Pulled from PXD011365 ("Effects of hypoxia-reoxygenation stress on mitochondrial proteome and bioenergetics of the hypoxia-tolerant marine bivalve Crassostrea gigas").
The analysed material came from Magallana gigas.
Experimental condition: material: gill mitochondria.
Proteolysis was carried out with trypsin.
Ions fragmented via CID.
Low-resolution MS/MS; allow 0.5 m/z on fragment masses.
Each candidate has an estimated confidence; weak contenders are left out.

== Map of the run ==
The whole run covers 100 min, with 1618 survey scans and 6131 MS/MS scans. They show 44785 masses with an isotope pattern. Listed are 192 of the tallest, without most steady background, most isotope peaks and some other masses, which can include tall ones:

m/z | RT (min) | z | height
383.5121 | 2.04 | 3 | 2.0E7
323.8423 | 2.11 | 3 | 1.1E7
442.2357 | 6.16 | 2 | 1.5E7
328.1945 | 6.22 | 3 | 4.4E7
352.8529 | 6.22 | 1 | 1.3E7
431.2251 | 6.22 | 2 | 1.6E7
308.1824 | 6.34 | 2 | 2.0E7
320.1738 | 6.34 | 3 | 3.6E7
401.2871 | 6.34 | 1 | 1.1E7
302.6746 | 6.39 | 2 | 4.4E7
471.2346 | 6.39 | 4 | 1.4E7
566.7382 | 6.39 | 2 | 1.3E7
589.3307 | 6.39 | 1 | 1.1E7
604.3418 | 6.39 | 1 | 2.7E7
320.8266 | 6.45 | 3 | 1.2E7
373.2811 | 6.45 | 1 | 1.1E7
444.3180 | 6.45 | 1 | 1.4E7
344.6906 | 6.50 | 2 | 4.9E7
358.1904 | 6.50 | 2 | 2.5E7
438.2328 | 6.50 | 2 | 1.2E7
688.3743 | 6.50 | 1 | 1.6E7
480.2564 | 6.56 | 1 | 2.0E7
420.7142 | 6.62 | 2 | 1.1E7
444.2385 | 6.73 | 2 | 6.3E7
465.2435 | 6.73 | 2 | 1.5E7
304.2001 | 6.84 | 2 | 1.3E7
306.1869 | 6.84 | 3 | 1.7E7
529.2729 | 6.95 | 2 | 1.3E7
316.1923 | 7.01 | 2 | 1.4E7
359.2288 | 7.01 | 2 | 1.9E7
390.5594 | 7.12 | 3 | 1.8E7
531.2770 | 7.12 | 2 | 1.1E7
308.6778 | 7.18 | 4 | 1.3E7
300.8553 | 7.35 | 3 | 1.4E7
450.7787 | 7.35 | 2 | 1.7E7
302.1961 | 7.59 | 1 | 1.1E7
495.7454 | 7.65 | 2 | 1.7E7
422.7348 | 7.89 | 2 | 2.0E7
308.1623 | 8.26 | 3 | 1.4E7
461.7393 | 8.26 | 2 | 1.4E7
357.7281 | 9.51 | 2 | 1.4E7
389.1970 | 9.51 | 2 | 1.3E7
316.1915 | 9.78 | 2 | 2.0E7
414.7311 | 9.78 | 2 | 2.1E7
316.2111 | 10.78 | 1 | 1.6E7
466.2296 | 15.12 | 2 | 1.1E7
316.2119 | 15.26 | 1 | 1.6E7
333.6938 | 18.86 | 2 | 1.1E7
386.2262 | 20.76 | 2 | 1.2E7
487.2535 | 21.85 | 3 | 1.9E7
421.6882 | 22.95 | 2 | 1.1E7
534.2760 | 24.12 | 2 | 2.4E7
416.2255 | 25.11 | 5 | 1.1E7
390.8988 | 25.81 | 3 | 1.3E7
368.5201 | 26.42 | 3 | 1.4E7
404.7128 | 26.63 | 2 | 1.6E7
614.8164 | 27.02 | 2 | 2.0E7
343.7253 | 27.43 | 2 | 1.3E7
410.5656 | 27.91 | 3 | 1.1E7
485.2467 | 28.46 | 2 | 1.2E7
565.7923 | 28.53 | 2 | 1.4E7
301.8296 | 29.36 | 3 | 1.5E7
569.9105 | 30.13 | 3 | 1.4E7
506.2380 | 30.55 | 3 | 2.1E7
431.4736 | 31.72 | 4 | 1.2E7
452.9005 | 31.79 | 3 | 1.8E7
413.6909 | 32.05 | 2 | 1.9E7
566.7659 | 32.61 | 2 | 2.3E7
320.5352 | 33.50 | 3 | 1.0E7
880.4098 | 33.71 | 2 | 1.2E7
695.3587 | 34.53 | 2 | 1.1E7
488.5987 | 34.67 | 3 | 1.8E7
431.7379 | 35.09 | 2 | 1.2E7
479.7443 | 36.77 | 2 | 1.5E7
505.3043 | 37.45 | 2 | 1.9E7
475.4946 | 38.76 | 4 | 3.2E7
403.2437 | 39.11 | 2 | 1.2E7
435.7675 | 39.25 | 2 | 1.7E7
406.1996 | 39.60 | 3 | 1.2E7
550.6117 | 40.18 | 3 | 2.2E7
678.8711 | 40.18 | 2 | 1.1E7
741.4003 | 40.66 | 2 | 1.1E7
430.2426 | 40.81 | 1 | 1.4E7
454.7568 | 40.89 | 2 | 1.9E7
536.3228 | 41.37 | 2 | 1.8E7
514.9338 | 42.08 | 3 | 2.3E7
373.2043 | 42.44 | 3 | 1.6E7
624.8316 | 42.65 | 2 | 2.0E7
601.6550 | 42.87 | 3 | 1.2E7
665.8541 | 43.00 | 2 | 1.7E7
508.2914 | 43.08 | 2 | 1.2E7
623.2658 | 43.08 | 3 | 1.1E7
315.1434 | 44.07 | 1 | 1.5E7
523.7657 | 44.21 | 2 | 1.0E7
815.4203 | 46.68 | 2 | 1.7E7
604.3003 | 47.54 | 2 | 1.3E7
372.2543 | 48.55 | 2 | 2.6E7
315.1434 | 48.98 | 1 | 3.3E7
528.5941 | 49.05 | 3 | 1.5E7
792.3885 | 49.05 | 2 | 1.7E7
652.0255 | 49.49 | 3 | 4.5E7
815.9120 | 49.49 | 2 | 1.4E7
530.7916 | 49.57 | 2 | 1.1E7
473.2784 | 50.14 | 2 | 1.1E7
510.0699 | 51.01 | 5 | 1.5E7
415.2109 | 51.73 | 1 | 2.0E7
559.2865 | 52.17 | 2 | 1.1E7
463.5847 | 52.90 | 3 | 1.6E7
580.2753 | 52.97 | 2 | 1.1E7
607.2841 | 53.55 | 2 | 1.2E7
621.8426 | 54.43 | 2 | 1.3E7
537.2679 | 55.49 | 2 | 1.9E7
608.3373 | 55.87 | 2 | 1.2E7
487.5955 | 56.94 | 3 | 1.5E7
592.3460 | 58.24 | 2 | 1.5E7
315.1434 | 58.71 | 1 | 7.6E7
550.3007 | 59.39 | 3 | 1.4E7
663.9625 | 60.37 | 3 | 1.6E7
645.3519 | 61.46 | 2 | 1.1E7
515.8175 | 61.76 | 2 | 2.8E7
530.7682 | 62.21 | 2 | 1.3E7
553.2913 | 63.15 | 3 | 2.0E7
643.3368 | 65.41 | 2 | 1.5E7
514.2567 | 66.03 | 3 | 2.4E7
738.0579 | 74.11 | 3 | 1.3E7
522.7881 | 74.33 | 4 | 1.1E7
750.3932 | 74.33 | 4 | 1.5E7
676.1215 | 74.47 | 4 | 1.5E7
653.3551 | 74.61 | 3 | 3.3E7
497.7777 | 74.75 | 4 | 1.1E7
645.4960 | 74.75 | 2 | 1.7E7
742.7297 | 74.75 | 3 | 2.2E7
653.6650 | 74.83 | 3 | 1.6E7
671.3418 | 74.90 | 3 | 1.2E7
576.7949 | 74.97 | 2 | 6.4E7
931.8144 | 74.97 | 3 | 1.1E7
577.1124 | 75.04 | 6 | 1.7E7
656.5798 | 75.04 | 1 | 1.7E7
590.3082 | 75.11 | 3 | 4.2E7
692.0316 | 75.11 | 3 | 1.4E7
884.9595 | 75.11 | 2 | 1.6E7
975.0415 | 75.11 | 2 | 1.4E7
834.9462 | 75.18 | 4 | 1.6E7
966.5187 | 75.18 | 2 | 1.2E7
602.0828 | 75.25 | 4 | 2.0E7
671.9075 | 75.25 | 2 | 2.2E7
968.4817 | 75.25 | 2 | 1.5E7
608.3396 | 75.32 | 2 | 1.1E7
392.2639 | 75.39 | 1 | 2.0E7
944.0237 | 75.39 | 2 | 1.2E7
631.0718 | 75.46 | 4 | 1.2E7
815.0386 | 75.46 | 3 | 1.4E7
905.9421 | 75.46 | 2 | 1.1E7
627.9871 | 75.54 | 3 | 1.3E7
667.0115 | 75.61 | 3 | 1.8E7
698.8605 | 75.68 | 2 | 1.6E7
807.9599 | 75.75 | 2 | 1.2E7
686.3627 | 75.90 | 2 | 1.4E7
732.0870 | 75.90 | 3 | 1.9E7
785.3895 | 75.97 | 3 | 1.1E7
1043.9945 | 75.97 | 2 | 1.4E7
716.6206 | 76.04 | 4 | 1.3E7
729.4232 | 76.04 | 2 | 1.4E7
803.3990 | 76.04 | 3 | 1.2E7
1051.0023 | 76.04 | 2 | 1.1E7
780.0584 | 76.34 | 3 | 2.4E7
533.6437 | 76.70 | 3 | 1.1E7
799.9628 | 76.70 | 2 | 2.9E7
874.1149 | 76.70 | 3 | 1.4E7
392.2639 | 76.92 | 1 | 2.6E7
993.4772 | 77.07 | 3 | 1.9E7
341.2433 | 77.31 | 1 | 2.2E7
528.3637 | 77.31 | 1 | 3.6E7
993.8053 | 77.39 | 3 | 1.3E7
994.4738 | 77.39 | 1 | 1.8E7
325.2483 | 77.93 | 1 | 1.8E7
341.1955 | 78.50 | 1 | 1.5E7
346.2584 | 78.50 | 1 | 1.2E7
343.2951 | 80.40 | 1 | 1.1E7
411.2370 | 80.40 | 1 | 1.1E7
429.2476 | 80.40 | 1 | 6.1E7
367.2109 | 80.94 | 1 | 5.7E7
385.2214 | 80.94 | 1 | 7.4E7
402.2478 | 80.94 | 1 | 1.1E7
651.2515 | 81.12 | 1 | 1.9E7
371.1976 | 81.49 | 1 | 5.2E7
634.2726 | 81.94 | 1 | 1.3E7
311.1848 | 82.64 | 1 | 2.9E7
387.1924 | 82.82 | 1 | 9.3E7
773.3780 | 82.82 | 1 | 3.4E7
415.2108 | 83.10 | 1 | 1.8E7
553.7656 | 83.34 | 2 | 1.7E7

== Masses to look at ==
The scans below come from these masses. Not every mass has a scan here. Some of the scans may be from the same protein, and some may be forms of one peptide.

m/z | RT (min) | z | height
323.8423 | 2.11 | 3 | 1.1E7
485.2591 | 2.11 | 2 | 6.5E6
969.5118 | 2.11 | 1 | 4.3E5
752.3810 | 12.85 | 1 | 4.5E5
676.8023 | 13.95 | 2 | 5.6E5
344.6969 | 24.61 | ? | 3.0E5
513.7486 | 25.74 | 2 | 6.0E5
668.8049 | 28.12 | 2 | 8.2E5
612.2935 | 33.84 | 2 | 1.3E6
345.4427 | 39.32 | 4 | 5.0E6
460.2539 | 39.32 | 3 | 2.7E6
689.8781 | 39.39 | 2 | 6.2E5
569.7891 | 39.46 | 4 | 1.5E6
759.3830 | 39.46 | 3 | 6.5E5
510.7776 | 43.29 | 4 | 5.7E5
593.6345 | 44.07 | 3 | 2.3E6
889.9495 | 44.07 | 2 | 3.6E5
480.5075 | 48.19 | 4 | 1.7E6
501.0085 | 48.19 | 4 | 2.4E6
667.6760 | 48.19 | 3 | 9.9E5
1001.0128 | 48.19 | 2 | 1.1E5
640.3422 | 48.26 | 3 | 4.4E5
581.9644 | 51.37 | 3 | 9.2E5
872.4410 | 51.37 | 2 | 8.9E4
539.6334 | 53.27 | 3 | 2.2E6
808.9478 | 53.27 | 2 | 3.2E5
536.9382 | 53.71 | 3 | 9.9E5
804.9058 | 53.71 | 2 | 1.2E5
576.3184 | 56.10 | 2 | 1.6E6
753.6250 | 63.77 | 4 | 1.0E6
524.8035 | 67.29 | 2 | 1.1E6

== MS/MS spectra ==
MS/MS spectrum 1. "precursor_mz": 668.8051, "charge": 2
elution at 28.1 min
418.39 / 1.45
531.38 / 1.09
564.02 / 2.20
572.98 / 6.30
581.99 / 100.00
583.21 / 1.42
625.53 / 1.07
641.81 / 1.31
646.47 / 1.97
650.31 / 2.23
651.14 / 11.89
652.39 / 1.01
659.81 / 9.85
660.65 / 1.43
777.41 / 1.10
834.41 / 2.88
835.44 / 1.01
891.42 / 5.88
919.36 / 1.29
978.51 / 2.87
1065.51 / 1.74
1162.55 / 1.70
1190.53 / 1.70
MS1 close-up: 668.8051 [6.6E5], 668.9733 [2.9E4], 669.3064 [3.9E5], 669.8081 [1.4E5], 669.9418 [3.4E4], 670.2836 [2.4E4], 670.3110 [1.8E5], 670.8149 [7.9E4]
Best candidate: SSPSSGGMDIEAAK
Confidence: very high, 99%
Source protein: Peroxisomal multifunctional enzyme type 2 (A0A8W8HNN7, Magallana gigas)
Interpreted peaks:
- y12 2+, 581.99
- parent-H2O 2+, 659.81
- y12-H2O 2+, 572.98
- y8, 834.41
- y10, 978.51
- b13, 1190.53
- b10, 919.36
- y5, 531.38
- y8 M+1, 835.44

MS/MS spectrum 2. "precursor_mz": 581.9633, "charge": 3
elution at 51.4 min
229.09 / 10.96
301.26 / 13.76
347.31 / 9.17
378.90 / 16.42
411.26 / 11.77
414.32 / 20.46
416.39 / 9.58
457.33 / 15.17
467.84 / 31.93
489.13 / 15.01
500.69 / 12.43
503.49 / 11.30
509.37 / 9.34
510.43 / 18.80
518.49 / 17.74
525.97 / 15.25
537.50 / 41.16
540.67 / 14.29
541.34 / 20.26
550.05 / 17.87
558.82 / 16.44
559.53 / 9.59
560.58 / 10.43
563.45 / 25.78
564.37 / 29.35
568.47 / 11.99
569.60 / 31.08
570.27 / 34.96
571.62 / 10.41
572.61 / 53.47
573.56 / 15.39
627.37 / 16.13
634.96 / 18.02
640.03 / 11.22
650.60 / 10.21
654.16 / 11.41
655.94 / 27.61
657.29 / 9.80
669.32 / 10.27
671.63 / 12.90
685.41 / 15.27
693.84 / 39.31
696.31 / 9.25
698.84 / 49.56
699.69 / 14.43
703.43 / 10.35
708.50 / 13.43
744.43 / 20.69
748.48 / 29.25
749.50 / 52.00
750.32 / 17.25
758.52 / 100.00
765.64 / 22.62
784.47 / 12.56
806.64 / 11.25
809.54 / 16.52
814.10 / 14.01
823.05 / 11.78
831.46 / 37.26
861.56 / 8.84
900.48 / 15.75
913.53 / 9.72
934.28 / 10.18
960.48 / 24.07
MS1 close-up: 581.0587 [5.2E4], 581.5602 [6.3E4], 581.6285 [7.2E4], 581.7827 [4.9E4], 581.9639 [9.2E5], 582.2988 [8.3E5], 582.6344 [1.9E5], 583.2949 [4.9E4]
Best candidate: VEAKNELESYAYSLK
Confidence: very high, 99%
Source protein: Endoplasmic reticulum chaperone BIP (GRP78, Q75W49, Magallana gigas)
Interpreted peaks:
- y13 2+, 758.52
- y9 2+, 537.50
- y7, 831.46
- y5-NH3, 564.37
- y8, 960.48
- y6, 744.43
- y4, 510.43
- b8 2+, 457.33
- b7, 784.47
- y14 2+, 823.05
- b4-NH3, 411.26
- b2, 229.09
- b8, 913.53
- y7 2+, 416.39
- y3, 347.31

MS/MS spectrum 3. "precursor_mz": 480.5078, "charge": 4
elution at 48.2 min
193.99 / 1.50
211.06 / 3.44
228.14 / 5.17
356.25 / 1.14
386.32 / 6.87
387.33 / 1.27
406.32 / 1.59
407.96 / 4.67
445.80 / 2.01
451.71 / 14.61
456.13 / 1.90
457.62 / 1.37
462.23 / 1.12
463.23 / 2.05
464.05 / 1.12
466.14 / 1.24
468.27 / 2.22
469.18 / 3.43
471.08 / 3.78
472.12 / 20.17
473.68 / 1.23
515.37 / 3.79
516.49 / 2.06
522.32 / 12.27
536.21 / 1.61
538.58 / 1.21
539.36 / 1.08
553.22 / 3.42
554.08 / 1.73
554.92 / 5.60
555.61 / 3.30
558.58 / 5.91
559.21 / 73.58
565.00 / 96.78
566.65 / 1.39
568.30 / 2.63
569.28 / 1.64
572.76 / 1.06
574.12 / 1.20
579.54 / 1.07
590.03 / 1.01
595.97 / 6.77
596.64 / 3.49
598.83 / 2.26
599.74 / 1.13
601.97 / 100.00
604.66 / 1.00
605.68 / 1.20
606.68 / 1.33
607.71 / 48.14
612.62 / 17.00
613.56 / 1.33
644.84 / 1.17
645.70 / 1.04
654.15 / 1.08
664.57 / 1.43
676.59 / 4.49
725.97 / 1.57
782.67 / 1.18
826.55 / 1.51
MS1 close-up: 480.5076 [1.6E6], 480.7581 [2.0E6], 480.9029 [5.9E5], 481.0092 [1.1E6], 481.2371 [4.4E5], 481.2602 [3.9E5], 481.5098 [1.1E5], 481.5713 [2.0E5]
Best candidate: VQQLVKDFFNGKEPNR
Confidence: very high, 99%
Source protein: Endoplasmic reticulum chaperone BIP (GRP78, Q75W49, Magallana gigas)
Interpreted peaks:
- y14 3+, 565.00
- y15 3+, 607.71
- y8-H2O 2+, 472.12
- y10 2+, 612.62
- y11 3+, 451.71
- y13 3+, 522.32
- y3, 386.32
- y9 2+, 554.92
- b2, 228.14
- y7 2+, 407.96
- y11 2+, 676.59
- y4, 515.37
- b2-NH3, 211.06
- b9 2+, 553.22
- b5, 568.30
- y3 M+1, 387.33

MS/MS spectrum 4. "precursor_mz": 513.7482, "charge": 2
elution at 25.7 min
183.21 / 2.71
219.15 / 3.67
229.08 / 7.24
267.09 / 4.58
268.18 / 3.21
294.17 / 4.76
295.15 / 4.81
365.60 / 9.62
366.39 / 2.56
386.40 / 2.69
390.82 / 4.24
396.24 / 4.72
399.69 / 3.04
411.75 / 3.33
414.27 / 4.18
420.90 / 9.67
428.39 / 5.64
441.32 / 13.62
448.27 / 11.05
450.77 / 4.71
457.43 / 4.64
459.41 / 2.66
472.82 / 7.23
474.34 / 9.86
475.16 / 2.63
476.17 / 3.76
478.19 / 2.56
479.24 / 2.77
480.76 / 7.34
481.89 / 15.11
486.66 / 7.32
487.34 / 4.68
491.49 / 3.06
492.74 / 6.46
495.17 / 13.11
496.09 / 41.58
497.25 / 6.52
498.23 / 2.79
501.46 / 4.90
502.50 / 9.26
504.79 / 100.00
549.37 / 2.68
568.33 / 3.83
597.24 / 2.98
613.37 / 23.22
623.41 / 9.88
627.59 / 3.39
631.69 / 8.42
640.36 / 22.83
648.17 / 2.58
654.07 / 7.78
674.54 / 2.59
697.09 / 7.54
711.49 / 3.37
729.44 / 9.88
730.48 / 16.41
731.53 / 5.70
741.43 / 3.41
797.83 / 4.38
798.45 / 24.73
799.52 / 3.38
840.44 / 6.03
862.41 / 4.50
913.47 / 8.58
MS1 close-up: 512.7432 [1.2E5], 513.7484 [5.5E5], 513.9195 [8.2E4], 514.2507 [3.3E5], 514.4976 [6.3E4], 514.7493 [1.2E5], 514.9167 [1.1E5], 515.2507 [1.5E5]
Best candidate: LDGQTAFM(+15.99)K
Confidence: very high, 99%
Source protein: Peroxisomal multifunctional enzyme type 2 (A0A8W8HNN7, Magallana gigas)
Interpreted peaks:
- parent-H2O 2+, 504.79
- y7, 798.45
- y5, 613.37
- y3, 441.32
- y8-H2O 2+, 448.27
- y8, 913.47
- b2, 229.08
- y2, 294.17
- b4-H2O, 396.24
- a5, 487.34
- b8-H2O, 862.41
- b4, 414.27
- b6-H2O, 568.33
- y6, 741.43
- y7 M+1, 799.52

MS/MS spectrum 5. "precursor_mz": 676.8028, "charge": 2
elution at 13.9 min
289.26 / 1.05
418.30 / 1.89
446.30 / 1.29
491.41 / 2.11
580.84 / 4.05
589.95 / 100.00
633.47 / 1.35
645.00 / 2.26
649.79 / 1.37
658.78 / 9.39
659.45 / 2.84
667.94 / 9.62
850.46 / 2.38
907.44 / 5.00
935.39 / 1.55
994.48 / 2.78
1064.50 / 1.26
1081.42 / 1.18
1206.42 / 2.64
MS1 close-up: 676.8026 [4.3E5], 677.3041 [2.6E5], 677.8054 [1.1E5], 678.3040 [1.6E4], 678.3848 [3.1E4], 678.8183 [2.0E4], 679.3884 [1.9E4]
Against scan 1, the neutral mass is about 16.00 Da heavier. Moved by the same mass, divided by the ion's charge: scan 1's b10 to 935.39, b13 to 1206.42, y8 to 850.46, y10 to 994.48, y12 2+ to 589.95.
Best candidate: SSPSSGGM(+15.99)DIEAAK
Confidence: very high, 99%
Source protein: Peroxisomal multifunctional enzyme type 2 (A0A8W8HNN7, Magallana gigas)
Interpreted peaks:
- y12 2+, 589.95
- parent-H2O 2+, 667.94
- y12-H2O 2+, 580.84
- y10, 994.48
- b13, 1206.42
- y8, 850.46
- y4, 418.30
- b10, 935.39
- b5, 446.30
- y3, 289.26

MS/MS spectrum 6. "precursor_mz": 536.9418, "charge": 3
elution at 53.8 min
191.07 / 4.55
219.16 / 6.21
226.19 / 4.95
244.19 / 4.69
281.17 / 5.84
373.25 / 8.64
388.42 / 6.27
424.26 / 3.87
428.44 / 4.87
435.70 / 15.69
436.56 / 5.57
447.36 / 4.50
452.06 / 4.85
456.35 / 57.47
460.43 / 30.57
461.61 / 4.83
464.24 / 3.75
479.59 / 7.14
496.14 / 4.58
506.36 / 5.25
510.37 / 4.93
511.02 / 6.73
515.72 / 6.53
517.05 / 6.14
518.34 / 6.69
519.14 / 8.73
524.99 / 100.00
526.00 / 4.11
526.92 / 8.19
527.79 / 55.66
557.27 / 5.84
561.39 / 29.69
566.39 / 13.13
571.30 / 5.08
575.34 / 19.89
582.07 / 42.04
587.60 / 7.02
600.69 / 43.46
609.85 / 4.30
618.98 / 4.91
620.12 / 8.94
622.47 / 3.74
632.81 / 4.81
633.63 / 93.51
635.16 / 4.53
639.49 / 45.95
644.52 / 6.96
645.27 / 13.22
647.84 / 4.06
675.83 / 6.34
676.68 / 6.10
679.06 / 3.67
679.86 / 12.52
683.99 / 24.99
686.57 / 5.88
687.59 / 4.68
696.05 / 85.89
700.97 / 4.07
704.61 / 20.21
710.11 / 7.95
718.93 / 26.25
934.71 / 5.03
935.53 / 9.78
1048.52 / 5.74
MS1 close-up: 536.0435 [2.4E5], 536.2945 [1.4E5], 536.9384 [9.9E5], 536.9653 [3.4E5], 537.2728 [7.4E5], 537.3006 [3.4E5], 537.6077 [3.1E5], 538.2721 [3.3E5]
Best candidate: TAFSHYLDITSTPR
Confidence: high, 85%
Source protein: NADPH--cytochrome P450 reductase (CGI_10004396, K1QHU4, Magallana gigas)
Interpreted peaks:
- b9 2+, 524.99
- y4, 460.43
- y5, 561.39
- y12 2+, 718.93
- b10 2+, 575.34
- y11 2+, 645.27
- b10-H2O 2+, 566.39
- b8, 935.53
- y3, 373.25
- b9, 1048.52
- b11 2+, 618.98
- y8 2+, 452.06
- y4 M+1, 461.61

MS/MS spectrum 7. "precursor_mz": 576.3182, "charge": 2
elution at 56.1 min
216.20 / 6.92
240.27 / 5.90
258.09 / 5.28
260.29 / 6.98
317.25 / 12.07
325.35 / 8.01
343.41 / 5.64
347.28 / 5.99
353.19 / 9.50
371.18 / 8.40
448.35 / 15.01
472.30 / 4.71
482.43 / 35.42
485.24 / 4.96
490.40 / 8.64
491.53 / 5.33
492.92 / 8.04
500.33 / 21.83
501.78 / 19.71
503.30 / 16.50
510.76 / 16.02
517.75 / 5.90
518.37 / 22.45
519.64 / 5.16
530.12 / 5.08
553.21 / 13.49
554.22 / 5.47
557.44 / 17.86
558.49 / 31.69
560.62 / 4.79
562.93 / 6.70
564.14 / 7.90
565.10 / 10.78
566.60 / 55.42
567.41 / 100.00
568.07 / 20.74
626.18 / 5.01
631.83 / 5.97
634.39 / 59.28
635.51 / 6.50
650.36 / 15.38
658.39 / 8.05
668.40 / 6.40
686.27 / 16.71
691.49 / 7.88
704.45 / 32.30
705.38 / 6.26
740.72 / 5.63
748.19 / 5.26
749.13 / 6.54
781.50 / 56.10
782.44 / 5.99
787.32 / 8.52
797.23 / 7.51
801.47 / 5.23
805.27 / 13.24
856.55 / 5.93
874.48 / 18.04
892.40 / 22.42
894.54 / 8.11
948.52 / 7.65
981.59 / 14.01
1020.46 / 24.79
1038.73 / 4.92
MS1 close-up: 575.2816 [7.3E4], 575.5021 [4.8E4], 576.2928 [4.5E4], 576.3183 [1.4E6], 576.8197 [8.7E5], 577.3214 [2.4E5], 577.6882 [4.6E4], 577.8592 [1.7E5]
Best candidate: LGSLFGETSKL
Confidence: very high, 99%
Source protein: Peroxisomal multifunctional enzyme type 2 (A0A8W8HNN7, Magallana gigas)
Interpreted peaks:
- parent-H2O 2+, 567.41
- y6, 634.39
- y7, 781.50
- y9-H2O 2+, 482.43
- b7, 704.45
- b5, 518.37
- b9, 892.40
- b5-H2O, 500.33
- b9-H2O, 874.48
- b6-H2O, 557.44
- y4, 448.35
- y9, 981.59
- b4-H2O, 353.19
- a5, 490.40
- b4, 371.18
- y8, 894.54
- y2, 260.29
- y6 M+1, 635.51
- b7 M+1, 705.38
- y3, 347.28
- y7 M+1, 782.44
- b3-H2O, 240.27
- a4, 343.41
- b3, 258.09
- y10, 1038.73

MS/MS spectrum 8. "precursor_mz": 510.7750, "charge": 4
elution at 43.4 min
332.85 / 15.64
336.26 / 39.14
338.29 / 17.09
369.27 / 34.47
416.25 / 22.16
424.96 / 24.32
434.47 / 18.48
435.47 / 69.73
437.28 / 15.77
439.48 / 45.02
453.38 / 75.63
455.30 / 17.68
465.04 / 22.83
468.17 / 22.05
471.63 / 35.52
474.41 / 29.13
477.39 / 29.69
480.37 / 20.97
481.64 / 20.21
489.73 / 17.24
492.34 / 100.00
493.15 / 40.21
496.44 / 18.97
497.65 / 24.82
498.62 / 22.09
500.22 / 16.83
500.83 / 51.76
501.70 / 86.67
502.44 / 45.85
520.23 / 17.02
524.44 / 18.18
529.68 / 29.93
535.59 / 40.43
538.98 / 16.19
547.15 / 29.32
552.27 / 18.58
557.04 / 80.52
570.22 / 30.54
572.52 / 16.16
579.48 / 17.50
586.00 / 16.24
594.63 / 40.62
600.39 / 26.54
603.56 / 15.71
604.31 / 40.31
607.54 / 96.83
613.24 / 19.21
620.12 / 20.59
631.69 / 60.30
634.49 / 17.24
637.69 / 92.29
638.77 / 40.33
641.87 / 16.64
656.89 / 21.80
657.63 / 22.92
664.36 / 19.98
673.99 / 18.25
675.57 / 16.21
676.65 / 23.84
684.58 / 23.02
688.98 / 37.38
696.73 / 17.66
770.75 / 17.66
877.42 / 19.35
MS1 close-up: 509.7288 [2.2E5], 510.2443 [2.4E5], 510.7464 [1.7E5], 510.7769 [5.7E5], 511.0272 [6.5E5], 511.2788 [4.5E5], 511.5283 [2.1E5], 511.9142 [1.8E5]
Best candidate: VLHGEQYTELYKPLPPR
Confidence: high, 90%
Source protein: Peroxisomal multifunctional enzyme type 2 (A0A8W8HNN7, Magallana gigas)
Interpreted peaks:
- y8 2+, 492.34
- y10 2+, 607.54
- y9 2+, 557.04
- y12 3+, 502.44
- y11 2+, 688.98
- y3, 369.27
- b6, 664.36
- y5, 579.48
- b10 2+, 586.00
- b6 2+, 332.85

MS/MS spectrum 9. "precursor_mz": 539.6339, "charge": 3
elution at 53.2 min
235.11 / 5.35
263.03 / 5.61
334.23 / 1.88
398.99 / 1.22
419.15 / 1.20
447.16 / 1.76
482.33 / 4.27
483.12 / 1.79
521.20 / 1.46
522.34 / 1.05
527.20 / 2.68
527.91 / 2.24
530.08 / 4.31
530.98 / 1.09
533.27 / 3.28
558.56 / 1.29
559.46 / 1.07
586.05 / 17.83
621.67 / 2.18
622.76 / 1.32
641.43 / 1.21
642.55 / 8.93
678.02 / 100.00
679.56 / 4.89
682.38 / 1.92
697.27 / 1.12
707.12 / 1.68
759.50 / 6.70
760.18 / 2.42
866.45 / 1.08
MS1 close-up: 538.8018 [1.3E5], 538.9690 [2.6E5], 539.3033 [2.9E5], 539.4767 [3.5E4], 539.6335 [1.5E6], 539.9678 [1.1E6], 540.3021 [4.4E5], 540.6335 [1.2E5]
Best candidate: VYALPEDIVDVKQK
Confidence: high, 90%
Source protein: Plastin-3 (CGI_10020447, K1R2D6, Magallana gigas)
Interpreted peaks:
- y12 2+, 678.02
- y10 2+, 586.05
- y11 2+, 642.55
- y13 2+, 759.50
- b2, 263.03
- a2, 235.11

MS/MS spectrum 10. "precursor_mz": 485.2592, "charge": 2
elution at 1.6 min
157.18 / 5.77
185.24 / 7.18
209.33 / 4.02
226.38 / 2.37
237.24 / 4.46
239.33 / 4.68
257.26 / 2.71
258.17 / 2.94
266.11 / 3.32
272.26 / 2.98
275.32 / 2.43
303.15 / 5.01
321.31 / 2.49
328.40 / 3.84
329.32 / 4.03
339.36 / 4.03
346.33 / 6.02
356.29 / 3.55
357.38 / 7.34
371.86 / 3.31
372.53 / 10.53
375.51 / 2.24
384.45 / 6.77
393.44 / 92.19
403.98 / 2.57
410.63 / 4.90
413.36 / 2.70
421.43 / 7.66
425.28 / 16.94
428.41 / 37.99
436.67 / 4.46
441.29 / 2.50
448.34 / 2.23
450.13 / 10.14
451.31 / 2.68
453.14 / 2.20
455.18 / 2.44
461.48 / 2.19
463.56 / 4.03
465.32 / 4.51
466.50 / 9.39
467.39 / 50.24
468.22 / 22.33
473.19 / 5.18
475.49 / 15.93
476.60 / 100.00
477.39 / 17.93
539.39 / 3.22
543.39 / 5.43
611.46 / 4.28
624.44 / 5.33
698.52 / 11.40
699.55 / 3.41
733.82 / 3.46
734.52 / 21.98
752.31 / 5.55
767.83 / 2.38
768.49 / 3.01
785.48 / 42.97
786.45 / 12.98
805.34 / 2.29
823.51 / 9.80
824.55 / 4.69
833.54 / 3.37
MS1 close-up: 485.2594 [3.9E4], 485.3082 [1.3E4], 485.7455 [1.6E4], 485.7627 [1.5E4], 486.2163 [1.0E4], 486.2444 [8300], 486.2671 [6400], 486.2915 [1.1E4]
Best candidate: ALSSQHQAK
Confidence: very high, 99%
Source protein: Endoplasmic reticulum chaperone BIP (GRP78, Q75W49, Magallana gigas)
Interpreted peaks:
- parent-H2O 2+, 476.60
- y7 2+, 393.44
- y7, 785.48
- b7-H2O, 734.52
- y7 M+1, 786.45
- y6, 698.52
- y8 2+, 450.13
- b8, 823.51
- b2, 185.24
- y3, 346.33
- a2, 157.18
- b6, 624.44
- b8 M+1, 824.55
- y5, 611.46
- y3-NH3, 329.32
- y6 M+1, 699.55
- y7-NH3, 768.49
- b3, 272.26

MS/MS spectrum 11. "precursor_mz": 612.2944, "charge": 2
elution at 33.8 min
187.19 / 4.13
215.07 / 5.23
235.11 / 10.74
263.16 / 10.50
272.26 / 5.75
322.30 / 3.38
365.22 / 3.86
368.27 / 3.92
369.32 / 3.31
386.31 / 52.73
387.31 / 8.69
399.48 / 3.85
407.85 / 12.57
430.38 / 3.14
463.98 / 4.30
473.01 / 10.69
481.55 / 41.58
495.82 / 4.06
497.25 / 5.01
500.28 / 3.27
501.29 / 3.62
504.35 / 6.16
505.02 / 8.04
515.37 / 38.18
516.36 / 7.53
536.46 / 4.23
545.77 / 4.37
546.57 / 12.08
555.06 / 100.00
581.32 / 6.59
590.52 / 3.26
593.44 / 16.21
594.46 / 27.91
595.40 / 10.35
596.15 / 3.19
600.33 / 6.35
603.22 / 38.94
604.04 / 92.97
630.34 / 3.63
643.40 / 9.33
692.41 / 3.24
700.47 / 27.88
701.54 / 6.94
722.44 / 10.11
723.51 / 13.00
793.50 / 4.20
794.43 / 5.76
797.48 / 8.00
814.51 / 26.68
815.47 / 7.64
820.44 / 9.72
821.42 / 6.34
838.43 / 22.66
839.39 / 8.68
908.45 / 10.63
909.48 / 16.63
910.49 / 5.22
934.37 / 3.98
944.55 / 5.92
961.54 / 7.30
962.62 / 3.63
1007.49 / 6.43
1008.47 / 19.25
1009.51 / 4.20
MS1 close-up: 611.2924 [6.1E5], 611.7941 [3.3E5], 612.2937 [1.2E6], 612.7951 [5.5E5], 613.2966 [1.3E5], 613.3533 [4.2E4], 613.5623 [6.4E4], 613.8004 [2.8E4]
Compared with scan 3, this peptide measures about 695.43 Da lighter. Recurring here: that scan's y3, y4, y7 2+ and y9 2+.
Best candidate: DFFNGKEPNR
Confidence: very high, 99%
Source protein: Endoplasmic reticulum chaperone BIP (GRP78, Q75W49, Magallana gigas)
Interpreted peaks:
- y9 2+, 555.06
- y3, 386.31
- y8 2+, 481.55
- parent-H2O 2+, 603.22
- y4, 515.37
- y6, 700.47
- y7, 814.51
- b7, 838.43
- y7 2+, 407.85
- a2, 235.11
- b2, 263.16
- b7-H2O, 820.44
- y5, 643.40
- y3 M+1, 387.31
- b7 M+1, 839.39
- y7-NH3, 797.48
- y7 M+1, 815.47
- y4 M+1, 516.36
- y8, 961.54
- y6 M+1, 701.54
- b5, 581.32
- y8-NH3, 944.55
- y2-NH3, 272.26
- y4-H2O, 497.25
- y3-H2O, 368.27
- y8 M+1, 962.62
- y5 2+, 322.30
- b6-NH3, 692.41

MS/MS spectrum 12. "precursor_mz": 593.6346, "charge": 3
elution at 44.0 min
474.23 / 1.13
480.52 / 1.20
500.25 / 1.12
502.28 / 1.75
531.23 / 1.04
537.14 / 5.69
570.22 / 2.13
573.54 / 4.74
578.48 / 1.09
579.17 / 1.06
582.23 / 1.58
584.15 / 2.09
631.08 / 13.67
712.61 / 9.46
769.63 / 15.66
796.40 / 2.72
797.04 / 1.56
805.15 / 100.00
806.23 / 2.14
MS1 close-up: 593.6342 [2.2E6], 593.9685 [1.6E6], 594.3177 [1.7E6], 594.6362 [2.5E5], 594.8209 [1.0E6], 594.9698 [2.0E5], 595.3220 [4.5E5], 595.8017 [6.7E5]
Best candidate: AVANYDSVEEGEKLVR
Confidence: high, 90%
Source protein: Peroxisomal multifunctional enzyme type 2 (A0A8W8HNN7, Magallana gigas)
Interpreted peaks:
- y14 2+, 805.15
- y13 2+, 769.63
- y11 2+, 631.08
- y12 2+, 712.61
- y14 3+, 537.14
- y10 2+, 573.54
- y15 3+, 570.22

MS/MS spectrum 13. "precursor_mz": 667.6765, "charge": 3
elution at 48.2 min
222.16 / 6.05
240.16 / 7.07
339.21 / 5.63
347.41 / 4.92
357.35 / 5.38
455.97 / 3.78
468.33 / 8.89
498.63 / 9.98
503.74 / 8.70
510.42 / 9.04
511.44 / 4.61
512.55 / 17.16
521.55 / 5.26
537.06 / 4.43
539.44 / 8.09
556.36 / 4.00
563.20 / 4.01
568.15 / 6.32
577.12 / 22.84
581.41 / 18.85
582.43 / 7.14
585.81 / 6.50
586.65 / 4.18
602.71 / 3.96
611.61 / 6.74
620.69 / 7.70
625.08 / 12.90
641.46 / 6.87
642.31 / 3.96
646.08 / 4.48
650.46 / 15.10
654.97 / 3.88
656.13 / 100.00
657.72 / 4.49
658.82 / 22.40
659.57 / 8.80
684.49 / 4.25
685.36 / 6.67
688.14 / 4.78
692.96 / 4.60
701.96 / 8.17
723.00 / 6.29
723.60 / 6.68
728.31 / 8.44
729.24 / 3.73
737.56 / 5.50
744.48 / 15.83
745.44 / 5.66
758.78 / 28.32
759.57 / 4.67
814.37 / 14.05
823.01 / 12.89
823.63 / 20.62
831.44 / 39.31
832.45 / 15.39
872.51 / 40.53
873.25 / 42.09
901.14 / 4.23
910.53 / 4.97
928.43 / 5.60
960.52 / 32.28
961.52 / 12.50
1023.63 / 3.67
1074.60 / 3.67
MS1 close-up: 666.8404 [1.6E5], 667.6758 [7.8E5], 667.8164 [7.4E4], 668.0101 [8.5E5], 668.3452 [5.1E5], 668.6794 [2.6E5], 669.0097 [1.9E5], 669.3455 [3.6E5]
Relative to scan 2, the neutral mass is about 257.14 Da heavier. Shared peaks include scan 2's y3, y4, y6, y7, y8, y13 2+ and y14 2+. Moved by the same mass, divided by the ion's charge: that scan's b8 2+ to 585.81 (b10 2+ here).
Best candidate: EKVEAKNELESYAYSLK
Confidence: very high, 99%
Source protein: Endoplasmic reticulum chaperone BIP (GRP78, Q75W49, Magallana gigas)
Interpreted peaks:
- y15 2+, 872.51
- y7, 831.44
- y8, 960.52
- y13 2+, 758.78
- b10-H2O 2+, 577.12
- y11 2+, 658.82
- y5, 581.41
- b9-H2O 2+, 512.55
- y6, 744.48
- y7 M+1, 832.45
- y16 3+, 625.08
- y14 2+, 823.01
- y8 M+1, 961.52
- y4, 510.42
- b4-H2O, 468.33
- b12-H2O 2+, 701.96
- b5-H2O, 539.44
- y5 M+1, 582.43
- b2-H2O, 240.16
- b6, 685.36
- b10 2+, 585.81
- y12 2+, 723.00
- y6 M+1, 745.44
- b3, 357.35
- b9 2+, 521.55
- b8-H2O, 910.53
- y3, 347.41
- b9-H2O, 1023.63

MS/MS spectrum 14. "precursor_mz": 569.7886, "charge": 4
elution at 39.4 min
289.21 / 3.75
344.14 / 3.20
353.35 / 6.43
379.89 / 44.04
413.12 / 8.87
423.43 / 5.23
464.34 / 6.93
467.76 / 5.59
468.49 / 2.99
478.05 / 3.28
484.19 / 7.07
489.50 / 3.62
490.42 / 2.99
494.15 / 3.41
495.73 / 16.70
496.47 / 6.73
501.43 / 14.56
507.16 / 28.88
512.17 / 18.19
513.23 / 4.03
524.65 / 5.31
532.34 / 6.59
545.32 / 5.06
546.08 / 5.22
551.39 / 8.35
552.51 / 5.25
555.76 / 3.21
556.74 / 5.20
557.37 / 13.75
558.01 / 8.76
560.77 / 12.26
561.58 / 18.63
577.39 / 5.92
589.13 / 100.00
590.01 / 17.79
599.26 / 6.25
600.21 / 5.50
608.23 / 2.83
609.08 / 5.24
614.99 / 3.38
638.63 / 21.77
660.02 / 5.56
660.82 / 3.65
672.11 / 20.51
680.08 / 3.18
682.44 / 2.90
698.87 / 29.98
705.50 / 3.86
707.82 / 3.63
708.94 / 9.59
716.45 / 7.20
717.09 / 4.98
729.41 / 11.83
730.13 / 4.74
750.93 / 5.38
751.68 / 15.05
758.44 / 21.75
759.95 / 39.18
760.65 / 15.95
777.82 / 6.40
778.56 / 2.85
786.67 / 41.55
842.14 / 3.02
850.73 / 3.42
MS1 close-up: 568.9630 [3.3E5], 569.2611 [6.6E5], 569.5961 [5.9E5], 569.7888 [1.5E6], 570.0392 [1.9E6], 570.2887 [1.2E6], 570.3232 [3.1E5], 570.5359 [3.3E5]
Best candidate: NHIVIQNDNNRLSPEDIER
Confidence: very high, 99%
Source protein: Endoplasmic reticulum chaperone BIP (GRP78, Q75W49, Magallana gigas)
Interpreted peaks:
- y6 2+, 379.89
- y13 2+, 786.67
- b13 2+, 759.95
- b13 3+, 507.16
- y6, 758.44
- y11 2+, 672.11
- y12 2+, 729.41
- y9 2+, 558.01
- b4, 464.34
- y4, 532.34
- b5, 577.39
- b6, 705.50

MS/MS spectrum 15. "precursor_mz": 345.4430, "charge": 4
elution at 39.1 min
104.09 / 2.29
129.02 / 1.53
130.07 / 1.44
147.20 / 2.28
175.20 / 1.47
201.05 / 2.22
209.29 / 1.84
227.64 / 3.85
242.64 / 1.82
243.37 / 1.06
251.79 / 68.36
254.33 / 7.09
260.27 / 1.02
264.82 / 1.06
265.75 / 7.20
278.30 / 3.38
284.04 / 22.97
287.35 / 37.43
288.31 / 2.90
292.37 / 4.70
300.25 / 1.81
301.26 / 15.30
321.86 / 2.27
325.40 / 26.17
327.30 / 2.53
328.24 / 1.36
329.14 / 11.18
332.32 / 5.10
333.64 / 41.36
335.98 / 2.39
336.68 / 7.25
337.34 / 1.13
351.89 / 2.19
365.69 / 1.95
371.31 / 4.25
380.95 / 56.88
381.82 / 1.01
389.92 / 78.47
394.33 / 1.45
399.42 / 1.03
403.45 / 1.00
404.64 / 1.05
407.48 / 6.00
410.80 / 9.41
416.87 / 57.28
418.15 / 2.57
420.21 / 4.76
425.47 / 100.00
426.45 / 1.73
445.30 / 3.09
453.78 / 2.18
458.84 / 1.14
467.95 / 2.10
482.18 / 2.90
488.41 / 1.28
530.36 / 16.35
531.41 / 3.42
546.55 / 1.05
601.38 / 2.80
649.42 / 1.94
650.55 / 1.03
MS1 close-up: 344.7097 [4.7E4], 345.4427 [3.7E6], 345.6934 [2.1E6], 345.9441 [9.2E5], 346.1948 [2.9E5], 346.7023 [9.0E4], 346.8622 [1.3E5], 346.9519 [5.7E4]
Best candidate: MREIAEGFLGKK
Confidence: very high, 99%
Source protein: Endoplasmic reticulum chaperone BIP (GRP78, Q75W49, Magallana gigas)
Interpreted peaks:
- y8 2+, 425.47
- y7 2+, 389.92
- y7-H2O 2+, 380.95
- y6 2+, 325.40
- y8 3+, 284.04
- b4, 530.36
- b5 2+, 301.26
- y11-H2O 3+, 410.80
- y3, 332.32
- b4 M+1, 531.41
- y4, 445.30
- b5, 601.38
- y1, 147.20
- b8 2+, 467.95

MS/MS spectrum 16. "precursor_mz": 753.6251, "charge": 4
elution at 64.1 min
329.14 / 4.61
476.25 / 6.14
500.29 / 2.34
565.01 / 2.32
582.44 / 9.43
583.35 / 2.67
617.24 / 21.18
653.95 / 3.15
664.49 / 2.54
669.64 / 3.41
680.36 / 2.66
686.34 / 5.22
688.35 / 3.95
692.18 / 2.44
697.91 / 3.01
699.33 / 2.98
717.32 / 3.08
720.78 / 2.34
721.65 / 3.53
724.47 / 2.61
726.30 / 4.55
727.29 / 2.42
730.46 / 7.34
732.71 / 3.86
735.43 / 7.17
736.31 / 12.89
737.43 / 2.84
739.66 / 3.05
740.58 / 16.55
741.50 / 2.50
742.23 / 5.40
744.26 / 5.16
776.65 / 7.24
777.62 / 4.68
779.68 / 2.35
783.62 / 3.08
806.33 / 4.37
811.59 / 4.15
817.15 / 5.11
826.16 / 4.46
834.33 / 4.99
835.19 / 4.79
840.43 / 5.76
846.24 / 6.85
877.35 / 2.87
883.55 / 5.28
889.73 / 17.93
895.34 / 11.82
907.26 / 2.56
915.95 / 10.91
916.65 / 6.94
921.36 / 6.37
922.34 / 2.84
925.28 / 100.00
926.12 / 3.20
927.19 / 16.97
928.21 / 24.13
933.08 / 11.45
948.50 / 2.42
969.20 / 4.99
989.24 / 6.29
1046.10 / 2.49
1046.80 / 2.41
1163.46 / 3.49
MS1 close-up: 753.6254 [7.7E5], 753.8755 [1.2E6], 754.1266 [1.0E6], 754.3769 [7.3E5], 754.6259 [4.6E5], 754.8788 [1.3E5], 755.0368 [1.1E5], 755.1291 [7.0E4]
Best candidate: SQIFSTAADNQPTVTIQVFEGERPM(+15.99)TK
Confidence: very high, 99%
Source protein: Endoplasmic reticulum chaperone BIP (GRP78, Q75W49, Magallana gigas)
Interpreted peaks:
- y16 2+, 925.28
- y16 3+, 617.24
- y25-H2O 3+ or y25-NH3 3+, 927.19
- y19 3+, 736.31
- y24 3+, 895.34
- y25 3+, 933.08
- y16-H2O 2+, 915.95
- b11 2+, 582.44
- b7, 735.43
- b9, 921.36
- y17 2+, 989.24
- b4, 476.25
- y7, 834.33
- b3, 329.14
- y14 2+, 826.16
- b8, 806.33
- b11, 1163.46
- b9 M+1, 922.34
- y18 2+, 1046.10

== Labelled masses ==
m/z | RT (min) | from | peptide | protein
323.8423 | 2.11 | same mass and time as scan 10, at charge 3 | ALSSQHQAK | GRP78
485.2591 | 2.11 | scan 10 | ALSSQHQAK | GRP78
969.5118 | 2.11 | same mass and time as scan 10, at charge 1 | ALSSQHQAK | GRP78
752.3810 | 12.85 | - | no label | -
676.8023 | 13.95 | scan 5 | SSPSSGGM(+15.99)DIEAAK | Peroxisomal multifunctional enzyme type 2 (A0A8W8HNN7)
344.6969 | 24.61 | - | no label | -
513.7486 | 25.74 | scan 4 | LDGQTAFM(+15.99)K | Peroxisomal multifunctional enzyme type 2 (A0A8W8HNN7)
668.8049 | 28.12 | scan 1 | SSPSSGGMDIEAAK | Peroxisomal multifunctional enzyme type 2 (A0A8W8HNN7)
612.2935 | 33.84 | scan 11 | DFFNGKEPNR | GRP78
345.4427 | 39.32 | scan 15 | MREIAEGFLGKK | GRP78
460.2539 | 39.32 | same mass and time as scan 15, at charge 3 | MREIAEGFLGKK | GRP78
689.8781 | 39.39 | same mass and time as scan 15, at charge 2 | MREIAEGFLGKK | GRP78
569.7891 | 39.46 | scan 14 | NHIVIQNDNNRLSPEDIER | GRP78
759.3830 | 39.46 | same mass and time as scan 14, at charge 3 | NHIVIQNDNNRLSPEDIER | GRP78
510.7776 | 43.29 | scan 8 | VLHGEQYTELYKPLPPR | Peroxisomal multifunctional enzyme type 2 (A0A8W8HNN7)
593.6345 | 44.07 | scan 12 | AVANYDSVEEGEKLVR | Peroxisomal multifunctional enzyme type 2 (A0A8W8HNN7)
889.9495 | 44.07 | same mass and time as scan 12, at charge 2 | AVANYDSVEEGEKLVR | Peroxisomal multifunctional enzyme type 2 (A0A8W8HNN7)
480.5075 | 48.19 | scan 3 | VQQLVKDFFNGKEPNR | GRP78
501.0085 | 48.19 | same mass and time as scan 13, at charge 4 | EKVEAKNELESYAYSLK | GRP78
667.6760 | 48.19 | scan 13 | EKVEAKNELESYAYSLK | GRP78
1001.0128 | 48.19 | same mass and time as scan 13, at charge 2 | EKVEAKNELESYAYSLK | GRP78
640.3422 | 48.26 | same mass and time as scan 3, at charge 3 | VQQLVKDFFNGKEPNR | GRP78
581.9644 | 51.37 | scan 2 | VEAKNELESYAYSLK | GRP78
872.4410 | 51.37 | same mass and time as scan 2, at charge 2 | VEAKNELESYAYSLK | GRP78
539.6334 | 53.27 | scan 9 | VYALPEDIVDVKQK | Plastin-3 (K1R2D6)
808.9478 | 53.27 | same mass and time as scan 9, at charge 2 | VYALPEDIVDVKQK | Plastin-3 (K1R2D6)
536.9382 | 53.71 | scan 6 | TAFSHYLDITSTPR | NADPH--cytochrome P450 reductase (K1QHU4)
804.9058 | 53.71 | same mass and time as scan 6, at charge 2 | TAFSHYLDITSTPR | NADPH--cytochrome P450 reductase (K1QHU4)
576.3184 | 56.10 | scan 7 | LGSLFGETSKL | Peroxisomal multifunctional enzyme type 2 (A0A8W8HNN7)
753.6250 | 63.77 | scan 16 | SQIFSTAADNQPTVTIQVFEGERPM(+15.99)TK | GRP78
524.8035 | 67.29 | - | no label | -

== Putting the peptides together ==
- Scans 1, 4, 5, 7, 8 and 12: 5 peptides of Peroxisomal multifunctional enzyme type 2 (A0A8W8HNN7, Magallana gigas). These scans cover residues 69-84, 310-323, 399-415, 696-704 and 846-856 of its 856 residues.
- Scans 2, 3, 10, 11, 13, 14, 15 and 16: 8 peptides of Endoplasmic reticulum chaperone BIP (GRP78, Q75W49, Magallana gigas). These scans cover residues 158-169, 303-311, 376-391, 453-479, 527-545 and 562-578 of its 661 residues.